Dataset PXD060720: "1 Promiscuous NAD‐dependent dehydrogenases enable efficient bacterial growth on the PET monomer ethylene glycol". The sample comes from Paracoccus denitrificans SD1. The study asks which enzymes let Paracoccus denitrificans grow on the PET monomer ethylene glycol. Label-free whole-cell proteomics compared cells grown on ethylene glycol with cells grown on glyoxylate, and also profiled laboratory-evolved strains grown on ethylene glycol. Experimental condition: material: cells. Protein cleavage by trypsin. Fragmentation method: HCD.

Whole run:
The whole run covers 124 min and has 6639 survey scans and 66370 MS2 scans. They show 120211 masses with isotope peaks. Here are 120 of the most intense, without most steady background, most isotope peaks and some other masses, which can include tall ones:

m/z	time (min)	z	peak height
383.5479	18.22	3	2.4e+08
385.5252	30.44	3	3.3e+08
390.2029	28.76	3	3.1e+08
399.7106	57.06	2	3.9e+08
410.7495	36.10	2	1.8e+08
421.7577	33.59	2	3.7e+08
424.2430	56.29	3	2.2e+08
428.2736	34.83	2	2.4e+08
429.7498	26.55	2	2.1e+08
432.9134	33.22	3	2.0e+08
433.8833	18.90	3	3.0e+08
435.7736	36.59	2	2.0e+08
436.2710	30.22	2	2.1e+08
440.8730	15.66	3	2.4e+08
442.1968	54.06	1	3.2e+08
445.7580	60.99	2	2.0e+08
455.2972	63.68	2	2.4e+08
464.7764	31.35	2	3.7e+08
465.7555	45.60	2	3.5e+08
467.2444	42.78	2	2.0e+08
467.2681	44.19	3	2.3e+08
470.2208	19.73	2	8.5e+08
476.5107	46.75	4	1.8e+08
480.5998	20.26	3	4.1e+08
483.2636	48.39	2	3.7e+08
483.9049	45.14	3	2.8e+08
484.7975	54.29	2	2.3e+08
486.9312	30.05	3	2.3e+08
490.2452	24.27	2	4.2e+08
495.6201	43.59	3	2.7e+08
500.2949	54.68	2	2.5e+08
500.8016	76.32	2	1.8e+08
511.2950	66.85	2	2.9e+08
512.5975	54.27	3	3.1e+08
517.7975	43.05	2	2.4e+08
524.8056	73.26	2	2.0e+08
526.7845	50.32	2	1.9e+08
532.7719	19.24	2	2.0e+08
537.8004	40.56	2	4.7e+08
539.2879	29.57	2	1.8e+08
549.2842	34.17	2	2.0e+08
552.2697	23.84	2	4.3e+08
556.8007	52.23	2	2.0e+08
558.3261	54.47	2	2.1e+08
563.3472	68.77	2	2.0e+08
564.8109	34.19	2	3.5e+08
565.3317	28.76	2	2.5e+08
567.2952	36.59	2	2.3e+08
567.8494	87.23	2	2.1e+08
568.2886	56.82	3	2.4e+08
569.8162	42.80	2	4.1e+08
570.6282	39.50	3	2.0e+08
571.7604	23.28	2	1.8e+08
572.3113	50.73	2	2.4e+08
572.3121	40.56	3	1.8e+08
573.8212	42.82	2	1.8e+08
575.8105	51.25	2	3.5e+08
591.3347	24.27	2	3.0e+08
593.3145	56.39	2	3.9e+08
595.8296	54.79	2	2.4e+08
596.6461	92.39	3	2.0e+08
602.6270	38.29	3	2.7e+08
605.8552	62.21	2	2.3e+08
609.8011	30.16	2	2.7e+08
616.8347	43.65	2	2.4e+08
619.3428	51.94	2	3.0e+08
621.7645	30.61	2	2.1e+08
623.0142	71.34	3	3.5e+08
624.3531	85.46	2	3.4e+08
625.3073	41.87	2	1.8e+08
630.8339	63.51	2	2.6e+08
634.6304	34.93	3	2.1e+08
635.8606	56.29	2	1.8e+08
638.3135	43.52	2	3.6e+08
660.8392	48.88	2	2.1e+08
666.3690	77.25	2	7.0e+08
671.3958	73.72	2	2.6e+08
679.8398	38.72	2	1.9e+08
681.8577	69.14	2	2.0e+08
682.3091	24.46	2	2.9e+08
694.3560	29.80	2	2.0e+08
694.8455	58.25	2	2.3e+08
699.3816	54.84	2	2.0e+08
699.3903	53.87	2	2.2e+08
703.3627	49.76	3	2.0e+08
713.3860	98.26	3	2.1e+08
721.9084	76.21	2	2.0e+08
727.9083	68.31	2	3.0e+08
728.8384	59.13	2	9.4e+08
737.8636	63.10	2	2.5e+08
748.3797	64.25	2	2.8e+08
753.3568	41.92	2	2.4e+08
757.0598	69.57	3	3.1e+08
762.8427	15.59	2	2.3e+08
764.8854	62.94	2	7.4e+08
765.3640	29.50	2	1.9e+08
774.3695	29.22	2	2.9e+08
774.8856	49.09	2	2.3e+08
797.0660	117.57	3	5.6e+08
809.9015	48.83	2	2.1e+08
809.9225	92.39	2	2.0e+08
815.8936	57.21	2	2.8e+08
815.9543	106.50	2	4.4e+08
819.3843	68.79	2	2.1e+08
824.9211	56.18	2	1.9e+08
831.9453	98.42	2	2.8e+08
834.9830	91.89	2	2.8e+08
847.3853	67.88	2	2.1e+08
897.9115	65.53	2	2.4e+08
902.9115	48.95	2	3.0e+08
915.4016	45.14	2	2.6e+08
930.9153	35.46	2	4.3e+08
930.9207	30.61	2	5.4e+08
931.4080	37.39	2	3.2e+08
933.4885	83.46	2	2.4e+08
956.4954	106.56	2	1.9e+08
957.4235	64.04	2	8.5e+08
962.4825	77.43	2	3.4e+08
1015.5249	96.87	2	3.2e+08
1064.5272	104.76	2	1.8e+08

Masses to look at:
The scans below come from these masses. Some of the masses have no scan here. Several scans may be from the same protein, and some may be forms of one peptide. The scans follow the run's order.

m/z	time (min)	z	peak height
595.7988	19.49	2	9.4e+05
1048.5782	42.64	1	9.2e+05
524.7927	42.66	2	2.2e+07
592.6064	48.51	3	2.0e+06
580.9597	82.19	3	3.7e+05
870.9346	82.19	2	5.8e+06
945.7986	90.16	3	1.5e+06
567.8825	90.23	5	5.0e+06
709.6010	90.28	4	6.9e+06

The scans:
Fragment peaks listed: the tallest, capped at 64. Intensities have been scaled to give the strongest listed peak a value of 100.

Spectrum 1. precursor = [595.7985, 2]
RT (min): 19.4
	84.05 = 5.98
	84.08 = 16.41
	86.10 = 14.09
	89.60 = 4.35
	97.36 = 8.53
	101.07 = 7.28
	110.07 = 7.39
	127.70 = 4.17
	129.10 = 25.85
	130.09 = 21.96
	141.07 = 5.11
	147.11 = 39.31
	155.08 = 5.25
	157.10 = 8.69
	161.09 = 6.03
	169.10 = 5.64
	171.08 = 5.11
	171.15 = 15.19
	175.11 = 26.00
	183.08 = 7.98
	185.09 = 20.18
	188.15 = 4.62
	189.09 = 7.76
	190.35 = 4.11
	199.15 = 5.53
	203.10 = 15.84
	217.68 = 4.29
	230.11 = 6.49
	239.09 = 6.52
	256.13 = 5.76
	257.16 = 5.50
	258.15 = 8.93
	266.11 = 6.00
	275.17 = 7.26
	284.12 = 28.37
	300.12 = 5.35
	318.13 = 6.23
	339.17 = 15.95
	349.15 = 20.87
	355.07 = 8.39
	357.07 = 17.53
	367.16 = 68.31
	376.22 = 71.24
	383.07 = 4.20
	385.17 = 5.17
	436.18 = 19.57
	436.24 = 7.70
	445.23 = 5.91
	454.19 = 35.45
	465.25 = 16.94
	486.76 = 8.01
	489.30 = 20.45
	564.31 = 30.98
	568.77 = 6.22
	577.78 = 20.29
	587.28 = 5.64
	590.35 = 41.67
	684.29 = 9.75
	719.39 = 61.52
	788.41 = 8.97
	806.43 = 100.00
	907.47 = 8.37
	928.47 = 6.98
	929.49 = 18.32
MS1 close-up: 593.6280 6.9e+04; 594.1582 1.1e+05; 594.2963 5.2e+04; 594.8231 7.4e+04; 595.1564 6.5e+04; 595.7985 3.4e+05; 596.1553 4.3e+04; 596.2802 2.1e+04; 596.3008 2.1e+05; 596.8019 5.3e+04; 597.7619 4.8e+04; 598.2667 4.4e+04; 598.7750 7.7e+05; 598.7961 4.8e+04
Peak annotations: 147.11: y1 +K | 275.17: y2 +Q | 376.22: y3 +T | 489.30: y4 +I | 590.35: y5 +T | 719.39: y6 +E | 806.43: y7 +S | 907.47: y8 +T | 183.08: b2 +[-17.0265]-QA | 284.12: b3 +T | 385.17: b4 +T | 129.10: y1-H2O | 130.09: y1-NH3 | 257.16: y2-H2O | 258.15: y2-NH3 | 788.41: y7-H2O | 445.23: y8-H2O++ | 266.11: b3-H2O | 367.16: b4-H2O | 454.19: b5-H2O | 684.29: b7-H2O | 84.05: a1 | 155.08: a2 | 256.13: a3 | 587.28: p-NH3++ | 161.09: int(TS-CO) | 171.08: int(TS-H2O) | 175.11: int(TT-CO) | 185.09: int(TT-H2O) | 189.09: int(TS) | 203.10: int(TT) | 230.11: int(TQ) | 300.12: int(TSE-H2O) | 318.13: int(TSE) | 84.08: immonium K-NH3 | 86.10: immonium L/I | 101.07: immonium Q
Peptide: [-17.0265]-QATTSETITQK 99%

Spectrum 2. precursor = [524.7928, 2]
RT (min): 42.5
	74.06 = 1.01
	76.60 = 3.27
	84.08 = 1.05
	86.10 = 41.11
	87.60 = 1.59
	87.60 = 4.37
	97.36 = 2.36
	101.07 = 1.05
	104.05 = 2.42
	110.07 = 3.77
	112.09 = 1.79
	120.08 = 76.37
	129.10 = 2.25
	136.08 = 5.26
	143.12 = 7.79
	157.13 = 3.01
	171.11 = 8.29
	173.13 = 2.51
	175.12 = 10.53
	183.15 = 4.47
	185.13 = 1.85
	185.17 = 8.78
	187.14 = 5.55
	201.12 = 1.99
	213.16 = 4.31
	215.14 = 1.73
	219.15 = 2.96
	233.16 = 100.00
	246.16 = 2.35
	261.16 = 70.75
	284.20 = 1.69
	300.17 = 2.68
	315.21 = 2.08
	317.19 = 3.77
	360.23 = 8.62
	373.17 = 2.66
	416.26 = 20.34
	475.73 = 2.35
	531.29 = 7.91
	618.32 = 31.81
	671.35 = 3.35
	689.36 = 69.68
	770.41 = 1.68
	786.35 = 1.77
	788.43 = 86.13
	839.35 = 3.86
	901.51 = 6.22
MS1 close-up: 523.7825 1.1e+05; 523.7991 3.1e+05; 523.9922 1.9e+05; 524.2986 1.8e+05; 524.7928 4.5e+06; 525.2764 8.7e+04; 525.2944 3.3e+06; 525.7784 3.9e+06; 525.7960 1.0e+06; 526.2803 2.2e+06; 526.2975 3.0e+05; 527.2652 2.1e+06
Peak annotations: 175.12: y1 +R | 246.16: y2 +A | 317.19: y3 +A | 416.26: y4 +V | 531.29: y5 +D | 618.32: y6 +S | 689.36: y7 +A | 788.43: y8 +V | 901.51: y9 +L | 261.16: b2 +FL | 360.23: b3 +V | 300.17: y3-NH3 | 671.35: y7-H2O | 770.41: y8-H2O | 233.16: a2 | 143.12: int(VA-CO) | 171.11: int(VA) | 185.17: int(LV-CO) | 213.16: int(LV) | 284.20: int(LVA) | 373.17: int(VASD) | 86.10: immonium L/I | 112.09: immonium R-NH3 | 120.08: immonium F
Peptide: FLVASDVAAR 99%

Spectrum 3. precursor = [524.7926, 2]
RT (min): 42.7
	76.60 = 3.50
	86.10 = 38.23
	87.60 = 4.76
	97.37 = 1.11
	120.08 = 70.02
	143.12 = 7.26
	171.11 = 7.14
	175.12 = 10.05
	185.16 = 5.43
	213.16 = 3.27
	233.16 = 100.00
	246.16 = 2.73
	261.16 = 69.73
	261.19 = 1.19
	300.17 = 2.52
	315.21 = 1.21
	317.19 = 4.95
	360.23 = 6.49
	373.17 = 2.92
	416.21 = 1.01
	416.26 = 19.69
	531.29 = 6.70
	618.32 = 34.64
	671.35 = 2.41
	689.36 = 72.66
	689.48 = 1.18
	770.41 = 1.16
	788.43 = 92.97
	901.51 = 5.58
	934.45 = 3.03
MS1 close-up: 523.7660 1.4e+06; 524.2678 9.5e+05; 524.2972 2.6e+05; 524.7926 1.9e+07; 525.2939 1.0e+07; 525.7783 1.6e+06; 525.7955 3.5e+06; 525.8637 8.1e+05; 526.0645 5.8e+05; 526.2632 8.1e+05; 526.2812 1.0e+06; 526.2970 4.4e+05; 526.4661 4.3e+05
Same precursor as scan 2 and at about the same time. Recurring here: that scan's y2, y3, y4, y5, y6, y7, y8 and y9.
Peak annotations: 175.12: y1 +R | 246.16: y2 +A | 317.19: y3 +A | 416.26: y4 +V | 531.29: y5 +D | 618.32: y6 +S | 689.36: y7 +A | 788.43: y8 +V | 901.51: y9 +L | 261.16: b2 +FL | 360.23: b3 +V | 300.17: y3-NH3 | 671.35: y7-H2O | 770.41: y8-H2O | 233.16: a2 | 143.12: int(VA-CO) | 171.11: int(VA) | 185.16: int(LV-CO) | 213.16: int(LV) | 373.17: int(VASD) | 86.10: immonium L/I | 120.08: immonium F
Peptide: FLVASDVAAR 99%

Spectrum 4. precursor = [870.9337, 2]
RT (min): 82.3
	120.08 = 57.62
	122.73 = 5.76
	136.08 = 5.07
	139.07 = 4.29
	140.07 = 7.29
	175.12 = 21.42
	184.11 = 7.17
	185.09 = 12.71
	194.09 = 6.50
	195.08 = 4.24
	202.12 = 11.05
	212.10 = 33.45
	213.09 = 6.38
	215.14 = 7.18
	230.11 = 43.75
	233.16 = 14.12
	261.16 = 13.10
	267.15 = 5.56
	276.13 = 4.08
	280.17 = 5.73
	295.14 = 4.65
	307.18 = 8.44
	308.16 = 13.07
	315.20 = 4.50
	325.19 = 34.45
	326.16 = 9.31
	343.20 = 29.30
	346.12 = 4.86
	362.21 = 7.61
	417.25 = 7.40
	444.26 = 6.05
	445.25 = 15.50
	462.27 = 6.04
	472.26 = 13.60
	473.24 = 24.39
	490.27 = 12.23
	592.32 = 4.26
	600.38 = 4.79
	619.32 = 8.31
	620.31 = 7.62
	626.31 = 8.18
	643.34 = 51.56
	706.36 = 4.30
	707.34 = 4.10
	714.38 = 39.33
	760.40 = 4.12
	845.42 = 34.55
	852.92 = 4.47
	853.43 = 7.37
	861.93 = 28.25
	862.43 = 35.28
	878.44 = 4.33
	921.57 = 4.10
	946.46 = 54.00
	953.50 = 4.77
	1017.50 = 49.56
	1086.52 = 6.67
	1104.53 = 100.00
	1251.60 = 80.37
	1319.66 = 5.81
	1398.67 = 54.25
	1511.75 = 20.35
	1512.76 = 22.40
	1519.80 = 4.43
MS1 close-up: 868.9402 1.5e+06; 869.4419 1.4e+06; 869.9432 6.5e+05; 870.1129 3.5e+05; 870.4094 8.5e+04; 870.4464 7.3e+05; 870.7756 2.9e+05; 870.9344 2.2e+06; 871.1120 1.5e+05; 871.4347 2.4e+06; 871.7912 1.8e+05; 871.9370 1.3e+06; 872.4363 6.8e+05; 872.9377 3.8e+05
Peak annotations: 175.12: y1 +R | 417.25: y3 +IE | 643.34: y5 +PE | 714.38: y6 +A | 845.42: y7 +M | 946.46: y8 +T | 1017.50: y9 +A | 1104.53: y10 +S | 1251.60: y11 +F | 1398.67: y12 +F | 1511.75: y13 +L | 230.11: b2 +QT | 343.20: b3 +L | 490.27: b4 +F | 1086.52: y10-H2O | 212.10: b2-H2O | 213.09: b2-NH3 | 325.19: b3-H2O | 472.26: b4-H2O | 473.24: b4-NH3 | 619.32: b5-H2O | 620.31: b5-NH3 | 706.36: b6-H2O | 707.34: b6-NH3 | 878.44: b8-H2O | 202.12: a2 | 315.20: a3 | 462.27: a4 | 861.93: p-H2O++ | 215.14: int(TL) | 233.16: int(LF-CO) | 261.16: int(LF) | 267.15: int(FF-CO) | 295.14: int(FF) | 362.21: int(TLF) | 120.08: immonium F | 862.43: p-H2O++ isotope | 1512.76: y13 isotope
Peptide: QTLFFSATMAPEIER 99%

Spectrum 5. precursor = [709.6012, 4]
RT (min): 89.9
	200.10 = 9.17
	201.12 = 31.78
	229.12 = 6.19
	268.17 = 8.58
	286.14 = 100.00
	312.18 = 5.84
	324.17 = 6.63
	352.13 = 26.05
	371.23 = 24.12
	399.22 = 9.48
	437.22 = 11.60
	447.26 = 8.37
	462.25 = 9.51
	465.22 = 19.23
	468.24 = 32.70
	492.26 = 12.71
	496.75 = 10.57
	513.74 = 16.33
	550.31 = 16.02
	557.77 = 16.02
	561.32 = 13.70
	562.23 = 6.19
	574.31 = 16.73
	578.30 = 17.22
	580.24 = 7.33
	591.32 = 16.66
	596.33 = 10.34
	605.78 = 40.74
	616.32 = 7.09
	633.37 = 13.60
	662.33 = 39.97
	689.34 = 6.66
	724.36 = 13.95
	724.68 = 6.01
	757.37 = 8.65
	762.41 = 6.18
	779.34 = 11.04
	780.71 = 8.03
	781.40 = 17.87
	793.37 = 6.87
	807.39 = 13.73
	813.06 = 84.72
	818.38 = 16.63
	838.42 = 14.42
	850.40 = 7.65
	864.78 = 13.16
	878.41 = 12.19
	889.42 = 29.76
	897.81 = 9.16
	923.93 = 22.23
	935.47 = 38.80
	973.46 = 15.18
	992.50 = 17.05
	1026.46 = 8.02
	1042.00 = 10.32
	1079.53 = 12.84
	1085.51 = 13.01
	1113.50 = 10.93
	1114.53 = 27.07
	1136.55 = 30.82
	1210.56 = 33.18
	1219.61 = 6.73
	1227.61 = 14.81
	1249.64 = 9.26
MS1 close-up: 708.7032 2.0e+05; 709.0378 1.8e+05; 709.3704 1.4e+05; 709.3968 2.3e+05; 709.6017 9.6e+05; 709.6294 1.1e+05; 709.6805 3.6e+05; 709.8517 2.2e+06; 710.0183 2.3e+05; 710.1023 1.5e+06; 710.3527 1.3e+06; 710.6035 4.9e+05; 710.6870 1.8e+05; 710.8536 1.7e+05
Peak annotations: 312.18: y2 +HR | 574.31: y4 +YV | 689.34: y5 +D | 818.38: y6 +E | 889.42: y7 +A | 513.74: y8++ +H | 1113.50: y9 +S | 1210.56: y10 +P | 605.78: y10++ | 662.33: y11++ +L | 793.37: y13++ +FD | 850.40: y14++ +N | 923.93: y15++ +F | 973.46: y16++ +V | 1085.51: y18++ +SH | 780.71: y20+++ +AV | 813.06: y21+++ +P | 286.14: b3 +GLD | 399.22: b4 +I | 371.23: a4 | 201.12: int(LD-CO) | 229.12: int(LD) | 268.17: int(PAV) | 324.17: int(VSH) | 492.26: int(PAVSH) | 591.32: int(PAVSHV)
Peptide: GLDIPAVSHVFNFDLPSHAEDYVHR 99%

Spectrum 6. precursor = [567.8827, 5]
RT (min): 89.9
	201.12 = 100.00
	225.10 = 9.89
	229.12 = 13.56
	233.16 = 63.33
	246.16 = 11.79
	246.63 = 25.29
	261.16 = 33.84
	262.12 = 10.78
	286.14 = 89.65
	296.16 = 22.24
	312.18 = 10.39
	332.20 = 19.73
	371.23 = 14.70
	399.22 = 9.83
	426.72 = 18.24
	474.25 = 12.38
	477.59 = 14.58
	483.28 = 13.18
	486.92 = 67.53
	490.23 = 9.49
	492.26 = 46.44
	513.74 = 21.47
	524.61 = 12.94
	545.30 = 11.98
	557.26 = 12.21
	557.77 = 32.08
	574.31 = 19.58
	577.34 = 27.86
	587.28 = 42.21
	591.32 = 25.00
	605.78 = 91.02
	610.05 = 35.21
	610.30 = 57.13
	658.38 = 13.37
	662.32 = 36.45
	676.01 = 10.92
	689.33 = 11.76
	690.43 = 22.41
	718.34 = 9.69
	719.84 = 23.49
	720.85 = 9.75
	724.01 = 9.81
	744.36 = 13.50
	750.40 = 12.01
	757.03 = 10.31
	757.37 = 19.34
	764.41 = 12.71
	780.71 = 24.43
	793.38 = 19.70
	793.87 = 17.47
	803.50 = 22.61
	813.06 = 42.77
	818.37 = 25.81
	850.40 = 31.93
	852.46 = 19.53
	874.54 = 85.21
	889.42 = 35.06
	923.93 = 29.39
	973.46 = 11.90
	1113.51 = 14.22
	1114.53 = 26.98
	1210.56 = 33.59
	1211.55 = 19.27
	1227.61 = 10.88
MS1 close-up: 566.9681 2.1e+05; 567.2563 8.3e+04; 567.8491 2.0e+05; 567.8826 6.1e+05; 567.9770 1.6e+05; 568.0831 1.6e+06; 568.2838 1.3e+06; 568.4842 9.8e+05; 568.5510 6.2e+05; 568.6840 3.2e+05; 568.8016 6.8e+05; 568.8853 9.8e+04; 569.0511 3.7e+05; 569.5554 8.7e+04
Same neutral mass as scan 5, at another charge and at about the same time. Shared peaks include scan 5's y10++, y11++, y13++, y14++, y15++, y16++, y20+++ and y21+++.
Peak annotations: 312.18: y2 +HR | 574.31: y4 +YV | 689.33: y5 +D | 818.37: y6 +E | 889.42: y7 +A | 513.74: y8++ +H | 1113.51: y9 +S | 557.26: y9++ | 1210.56: y10 +P | 605.78: y10++ | 662.32: y11++ +L | 719.84: y12++ +D | 793.38: y13++ +F | 850.40: y14++ +N | 923.93: y15++ +F | 973.46: y16++ +V | 724.01: y18+++ +SH | 757.03: y19+++ +V | 780.71: y20+++ +A | 813.06: y21+++ +P | 286.14: b3 +GLD | 399.22: b4 +I | 371.23: a4 | 490.23: int(NFDL) | 492.26: int(PAVSH) | 591.32: int(PAVSHV) | 757.37: y19+++ isotope
Peptide: GLDIPAVSHVFNFDLPSHAEDYVHR 99%
Probably co-isolated: FLALLPYAVK (2+, m/z 567.85): 261.16: b2 | 332.20: b3 | 577.34: y5 | 803.50: y7 | 874.54: y8

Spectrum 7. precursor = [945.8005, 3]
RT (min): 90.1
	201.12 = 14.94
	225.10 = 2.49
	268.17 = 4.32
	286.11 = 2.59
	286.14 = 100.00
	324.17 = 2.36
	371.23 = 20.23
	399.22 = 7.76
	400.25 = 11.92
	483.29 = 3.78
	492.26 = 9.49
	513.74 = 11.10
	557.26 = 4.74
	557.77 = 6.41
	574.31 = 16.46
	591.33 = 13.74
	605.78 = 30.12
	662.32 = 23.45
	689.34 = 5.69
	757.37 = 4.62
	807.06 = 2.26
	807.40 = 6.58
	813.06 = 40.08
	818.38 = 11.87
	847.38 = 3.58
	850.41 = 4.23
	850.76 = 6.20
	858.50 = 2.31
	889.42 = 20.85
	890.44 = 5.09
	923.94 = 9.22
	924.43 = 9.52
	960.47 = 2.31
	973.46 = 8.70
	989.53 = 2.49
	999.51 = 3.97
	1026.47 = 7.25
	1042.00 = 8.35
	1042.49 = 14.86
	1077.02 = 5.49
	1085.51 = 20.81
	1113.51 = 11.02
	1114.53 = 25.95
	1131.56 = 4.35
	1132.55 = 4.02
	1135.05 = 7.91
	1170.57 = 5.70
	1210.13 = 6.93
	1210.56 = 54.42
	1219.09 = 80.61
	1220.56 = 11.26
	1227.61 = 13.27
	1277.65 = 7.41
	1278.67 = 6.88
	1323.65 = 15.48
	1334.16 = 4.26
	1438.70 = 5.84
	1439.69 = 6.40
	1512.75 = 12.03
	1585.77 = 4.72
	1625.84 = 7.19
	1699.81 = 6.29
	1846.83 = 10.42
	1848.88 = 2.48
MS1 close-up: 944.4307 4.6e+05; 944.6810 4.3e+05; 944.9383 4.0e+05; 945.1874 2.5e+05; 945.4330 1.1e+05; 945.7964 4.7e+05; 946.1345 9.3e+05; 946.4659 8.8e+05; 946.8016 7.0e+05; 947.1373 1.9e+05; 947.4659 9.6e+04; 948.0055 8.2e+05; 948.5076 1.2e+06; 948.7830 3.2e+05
Same neutral mass as scan 6, in a different charge state and at about the same time. The peaks in common include that scan's y9, y9++, y10, y10++, y11++, y14++, y15++ and y16++.
Peak annotations: 574.31: y4 | 689.34: y5 +D | 818.38: y6 +E | 889.42: y7 +A | 1026.47: y8 +H | 513.74: y8++ | 1113.51: y9 +S | 557.26: y9++ | 1210.56: y10 +P | 605.78: y10++ | 1323.65: y11 +L | 662.32: y11++ | 1438.70: y12 +D | 1585.77: y13 +F | 1699.81: y14 +N | 850.41: y14++ | 1846.83: y15 +F | 923.94: y15++ | 973.46: y16++ +V | 1042.00: y17++ +H | 1085.51: y18++ +S | 1135.05: y19++ +V | 1170.57: y20++ +A | 1219.09: y21++ +P | 850.76: y22+++ +I | 286.14: b3 +GLD | 399.22: b4 +I | 989.53: b10 | 1512.75: b14 | 1625.84: b15 +L | 1131.56: b21++ | 371.23: a4 | 225.10: int(SH) | 268.17: int(PAV) | 324.17: int(VSH) | 492.26: int(PAVSH) | 591.33: int(PAVSHV) | 1439.69: y12 isotope
Peptide: GLDIPAVSHVFNFDLPSHAEDYVHR 99%

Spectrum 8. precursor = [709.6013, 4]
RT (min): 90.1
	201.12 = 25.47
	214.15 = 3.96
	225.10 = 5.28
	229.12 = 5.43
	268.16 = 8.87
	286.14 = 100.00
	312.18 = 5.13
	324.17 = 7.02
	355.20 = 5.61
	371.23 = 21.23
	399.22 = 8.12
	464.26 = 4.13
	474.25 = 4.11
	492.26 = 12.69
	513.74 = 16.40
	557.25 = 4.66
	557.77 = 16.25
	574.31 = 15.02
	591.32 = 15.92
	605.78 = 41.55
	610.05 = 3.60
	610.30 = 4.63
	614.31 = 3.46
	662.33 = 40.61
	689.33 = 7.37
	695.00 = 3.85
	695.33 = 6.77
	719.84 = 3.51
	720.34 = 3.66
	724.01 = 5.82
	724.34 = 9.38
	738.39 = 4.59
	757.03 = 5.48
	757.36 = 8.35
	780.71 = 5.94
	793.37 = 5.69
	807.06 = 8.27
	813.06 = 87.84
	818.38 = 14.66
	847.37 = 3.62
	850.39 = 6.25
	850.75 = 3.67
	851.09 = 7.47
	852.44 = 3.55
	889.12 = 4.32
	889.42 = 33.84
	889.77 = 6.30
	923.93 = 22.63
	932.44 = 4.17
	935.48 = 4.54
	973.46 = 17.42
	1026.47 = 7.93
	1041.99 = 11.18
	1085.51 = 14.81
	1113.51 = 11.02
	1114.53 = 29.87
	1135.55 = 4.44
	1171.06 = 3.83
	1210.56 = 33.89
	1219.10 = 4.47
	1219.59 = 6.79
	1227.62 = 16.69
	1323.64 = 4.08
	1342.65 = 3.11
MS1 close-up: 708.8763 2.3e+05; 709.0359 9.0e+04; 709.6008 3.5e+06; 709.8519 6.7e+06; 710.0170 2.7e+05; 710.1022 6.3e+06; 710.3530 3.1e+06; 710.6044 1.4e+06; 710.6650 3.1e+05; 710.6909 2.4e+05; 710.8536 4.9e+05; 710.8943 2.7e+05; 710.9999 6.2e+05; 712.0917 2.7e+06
Same precursor as scan 5 and at about the same time. Recurring here: scan 5's y11++, y13++, y14++, y15++, y16++, y18++, y20+++ and y21+++.
Peak annotations: 312.18: y2 +HR | 574.31: y4 +YV | 689.33: y5 +D | 818.38: y6 +E | 889.42: y7 +A | 1026.47: y8 +H | 513.74: y8++ | 1113.51: y9 +S | 557.25: y9++ | 1210.56: y10 +P | 605.78: y10++ | 1323.64: y11 +L | 662.33: y11++ | 719.84: y12++ +D | 793.37: y13++ +F | 850.39: y14++ +N | 923.93: y15++ +F | 973.46: y16++ +V | 1041.99: y17++ +H | 695.00: y17+++ | 1085.51: y18++ +S | 724.01: y18+++ | 757.03: y19+++ +V | 780.71: y20+++ +A | 813.06: y21+++ +P | 850.75: y22+++ +I | 286.14: b3 +GLD | 399.22: b4 +I | 371.23: a4 | 201.12: int(LD-CO) | 225.10: int(SH) | 229.12: int(LD) | 268.16: int(PAV) | 324.17: int(VSH) | 355.20: int(PAVS) | 492.26: int(PAVSH) | 591.32: int(PAVSHV) | 695.33: y17+++ isotope | 720.34: y12++ isotope | 724.34: y18+++ isotope | 757.36: y19+++ isotope | 851.09: y22+++ isotope
Peptide: GLDIPAVSHVFNFDLPSHAEDYVHR 99%

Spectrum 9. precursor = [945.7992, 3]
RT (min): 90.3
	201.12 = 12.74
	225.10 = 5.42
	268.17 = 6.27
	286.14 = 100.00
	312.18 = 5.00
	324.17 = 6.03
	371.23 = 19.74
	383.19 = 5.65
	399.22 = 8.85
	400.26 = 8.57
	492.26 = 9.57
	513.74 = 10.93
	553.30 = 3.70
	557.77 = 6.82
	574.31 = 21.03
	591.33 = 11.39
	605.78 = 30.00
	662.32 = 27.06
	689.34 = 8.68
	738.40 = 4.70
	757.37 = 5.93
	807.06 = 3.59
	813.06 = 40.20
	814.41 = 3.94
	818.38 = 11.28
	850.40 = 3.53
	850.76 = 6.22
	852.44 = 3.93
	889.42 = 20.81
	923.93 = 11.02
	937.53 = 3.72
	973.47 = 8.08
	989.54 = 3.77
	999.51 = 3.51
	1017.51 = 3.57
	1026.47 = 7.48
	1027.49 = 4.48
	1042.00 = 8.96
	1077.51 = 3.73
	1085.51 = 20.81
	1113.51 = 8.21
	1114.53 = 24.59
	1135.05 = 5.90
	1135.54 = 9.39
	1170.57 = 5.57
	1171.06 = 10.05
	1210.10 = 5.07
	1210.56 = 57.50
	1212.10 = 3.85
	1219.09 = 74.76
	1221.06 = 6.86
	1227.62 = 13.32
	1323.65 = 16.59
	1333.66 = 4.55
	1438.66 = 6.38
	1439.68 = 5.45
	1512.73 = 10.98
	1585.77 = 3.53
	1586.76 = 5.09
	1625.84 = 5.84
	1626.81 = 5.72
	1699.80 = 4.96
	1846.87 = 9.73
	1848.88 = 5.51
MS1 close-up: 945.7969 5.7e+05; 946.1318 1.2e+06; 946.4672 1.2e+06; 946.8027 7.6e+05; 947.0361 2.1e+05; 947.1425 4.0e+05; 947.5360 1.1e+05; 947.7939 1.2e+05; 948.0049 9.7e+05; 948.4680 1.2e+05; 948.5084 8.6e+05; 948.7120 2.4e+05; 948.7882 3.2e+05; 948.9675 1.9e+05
Same neutral mass as scan 5, at another charge and at about the same time. Shared peaks include that scan's y9, y10, y10++, y11++, y14++, y15++, y16++ and y18++.
Peak annotations: 312.18: y2 +HR | 574.31: y4 +YV | 689.34: y5 +D | 818.38: y6 +E | 889.42: y7 +A | 1026.47: y8 +H | 513.74: y8++ | 1113.51: y9 +S | 1210.56: y10 +P | 605.78: y10++ | 1323.65: y11 +L | 662.32: y11++ | 1438.66: y12 +D | 1585.77: y13 +F | 1699.80: y14 +N | 850.40: y14++ | 1846.87: y15 +F | 923.93: y15++ | 973.47: y16++ +V | 1042.00: y17++ +H | 1085.51: y18++ +S | 1135.05: y19++ +V | 1170.57: y20++ +A | 1219.09: y21++ +P | 850.76: y22+++ +I | 286.14: b3 +GLD | 399.22: b4 +I | 989.54: b10 | 1512.73: b14 | 1625.84: b15 +L | 1210.10: y21-H2O++ | 371.23: a4 | 225.10: int(SH) | 268.17: int(PAV) | 324.17: int(VSH) | 492.26: int(PAVSH) | 591.33: int(PAVSHV) | 1135.54: y19++ isotope | 1586.76: y13 isotope
Peptide: GLDIPAVSHVFNFDLPSHAEDYVHR 99%

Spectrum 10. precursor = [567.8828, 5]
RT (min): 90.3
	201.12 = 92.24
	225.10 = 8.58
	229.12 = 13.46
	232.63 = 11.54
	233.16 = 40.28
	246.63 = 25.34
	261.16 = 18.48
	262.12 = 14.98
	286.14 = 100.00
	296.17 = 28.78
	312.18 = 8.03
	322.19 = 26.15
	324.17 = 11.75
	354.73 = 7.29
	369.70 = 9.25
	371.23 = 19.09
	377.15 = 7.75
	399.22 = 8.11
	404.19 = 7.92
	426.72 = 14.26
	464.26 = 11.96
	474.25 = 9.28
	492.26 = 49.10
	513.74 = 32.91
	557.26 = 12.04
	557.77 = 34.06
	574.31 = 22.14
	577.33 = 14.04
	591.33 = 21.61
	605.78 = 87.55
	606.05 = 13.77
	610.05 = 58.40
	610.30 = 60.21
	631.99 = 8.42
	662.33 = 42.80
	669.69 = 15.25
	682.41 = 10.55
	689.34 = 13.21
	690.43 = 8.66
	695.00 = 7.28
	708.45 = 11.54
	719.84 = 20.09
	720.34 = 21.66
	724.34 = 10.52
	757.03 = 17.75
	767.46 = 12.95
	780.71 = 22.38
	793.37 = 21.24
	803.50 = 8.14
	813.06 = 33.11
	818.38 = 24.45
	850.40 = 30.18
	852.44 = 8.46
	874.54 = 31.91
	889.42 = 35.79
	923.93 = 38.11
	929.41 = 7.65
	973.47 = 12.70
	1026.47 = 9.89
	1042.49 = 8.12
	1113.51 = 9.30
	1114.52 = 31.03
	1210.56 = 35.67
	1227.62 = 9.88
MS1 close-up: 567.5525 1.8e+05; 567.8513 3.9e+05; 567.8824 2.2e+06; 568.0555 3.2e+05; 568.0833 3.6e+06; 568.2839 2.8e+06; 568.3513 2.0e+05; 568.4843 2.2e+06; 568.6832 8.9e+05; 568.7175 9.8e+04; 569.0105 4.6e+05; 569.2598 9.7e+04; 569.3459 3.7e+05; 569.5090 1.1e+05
The same precursor as scan 6 and at about the same time. Recurring here: scan 6's y12++, y13++, y14++, y15++, y16++, y19+++, y20+++ and y21+++.
Peak annotations: 312.18: y2 +HR | 574.31: y4 +YV | 689.34: y5 +D | 818.38: y6 +E | 889.42: y7 +A | 1026.47: y8 +H | 513.74: y8++ | 1113.51: y9 +S | 557.26: y9++ | 1210.56: y10 +P | 605.78: y10++ | 404.19: y10+++ | 662.33: y11++ +L | 719.84: y12++ +D | 793.37: y13++ +F | 850.40: y14++ +N | 923.93: y15++ +F | 973.47: y16++ +V | 695.00: y17+++ +H | 757.03: y19+++ +VS | 780.71: y20+++ +A | 813.06: y21+++ +P | 286.14: b3 +GLD | 399.22: b4 +I | 371.23: a4 | 201.12: int(LD-CO) | 225.10: int(SH) | 229.12: int(LD) | 262.12: int(FN) | 324.17: int(VSH) | 377.15: int(NFD) | 492.26: int(PAVSH) | 591.33: int(PAVSHV) | 720.34: y12++ isotope
Peptide: GLDIPAVSHVFNFDLPSHAEDYVHR 99%

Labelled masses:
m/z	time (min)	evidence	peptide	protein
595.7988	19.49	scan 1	[-17.0265]-QATTSETITQK	DEAD-box ATP-dependent RNA helicase RhpA (A0A533I9Z8)
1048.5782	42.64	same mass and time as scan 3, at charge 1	FLVASDVAAR	DEAD-box ATP-dependent RNA helicase RhpA (A0A533I9Z8)
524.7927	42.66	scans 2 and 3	FLVASDVAAR	DEAD-box ATP-dependent RNA helicase RhpA (A0A533I9Z8)
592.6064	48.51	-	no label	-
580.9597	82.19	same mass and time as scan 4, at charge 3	QTLFFSATMAPEIER	DEAD-box ATP-dependent RNA helicase RhpA (A0A533I9Z8)
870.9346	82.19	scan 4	QTLFFSATMAPEIER	DEAD-box ATP-dependent RNA helicase RhpA (A0A533I9Z8)
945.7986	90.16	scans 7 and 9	GLDIPAVSHVFNFDLPSHAEDYVHR	DEAD-box ATP-dependent RNA helicase RhpA (A0A533I9Z8)
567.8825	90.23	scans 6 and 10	GLDIPAVSHVFNFDLPSHAEDYVHR	DEAD-box ATP-dependent RNA helicase RhpA (A0A533I9Z8)
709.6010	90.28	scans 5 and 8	GLDIPAVSHVFNFDLPSHAEDYVHR	DEAD-box ATP-dependent RNA helicase RhpA (A0A533I9Z8)

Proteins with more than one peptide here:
- Scans 1, 2, 3, 4, 5, 6, 7, 8, 9 and 10: 4 peptides of DEAD-box ATP-dependent RNA helicase RhpA (DI616_04100, A0A533I9Z8). These scans cover residues 180-194, 211-221 and 305-339 of its 713 residues.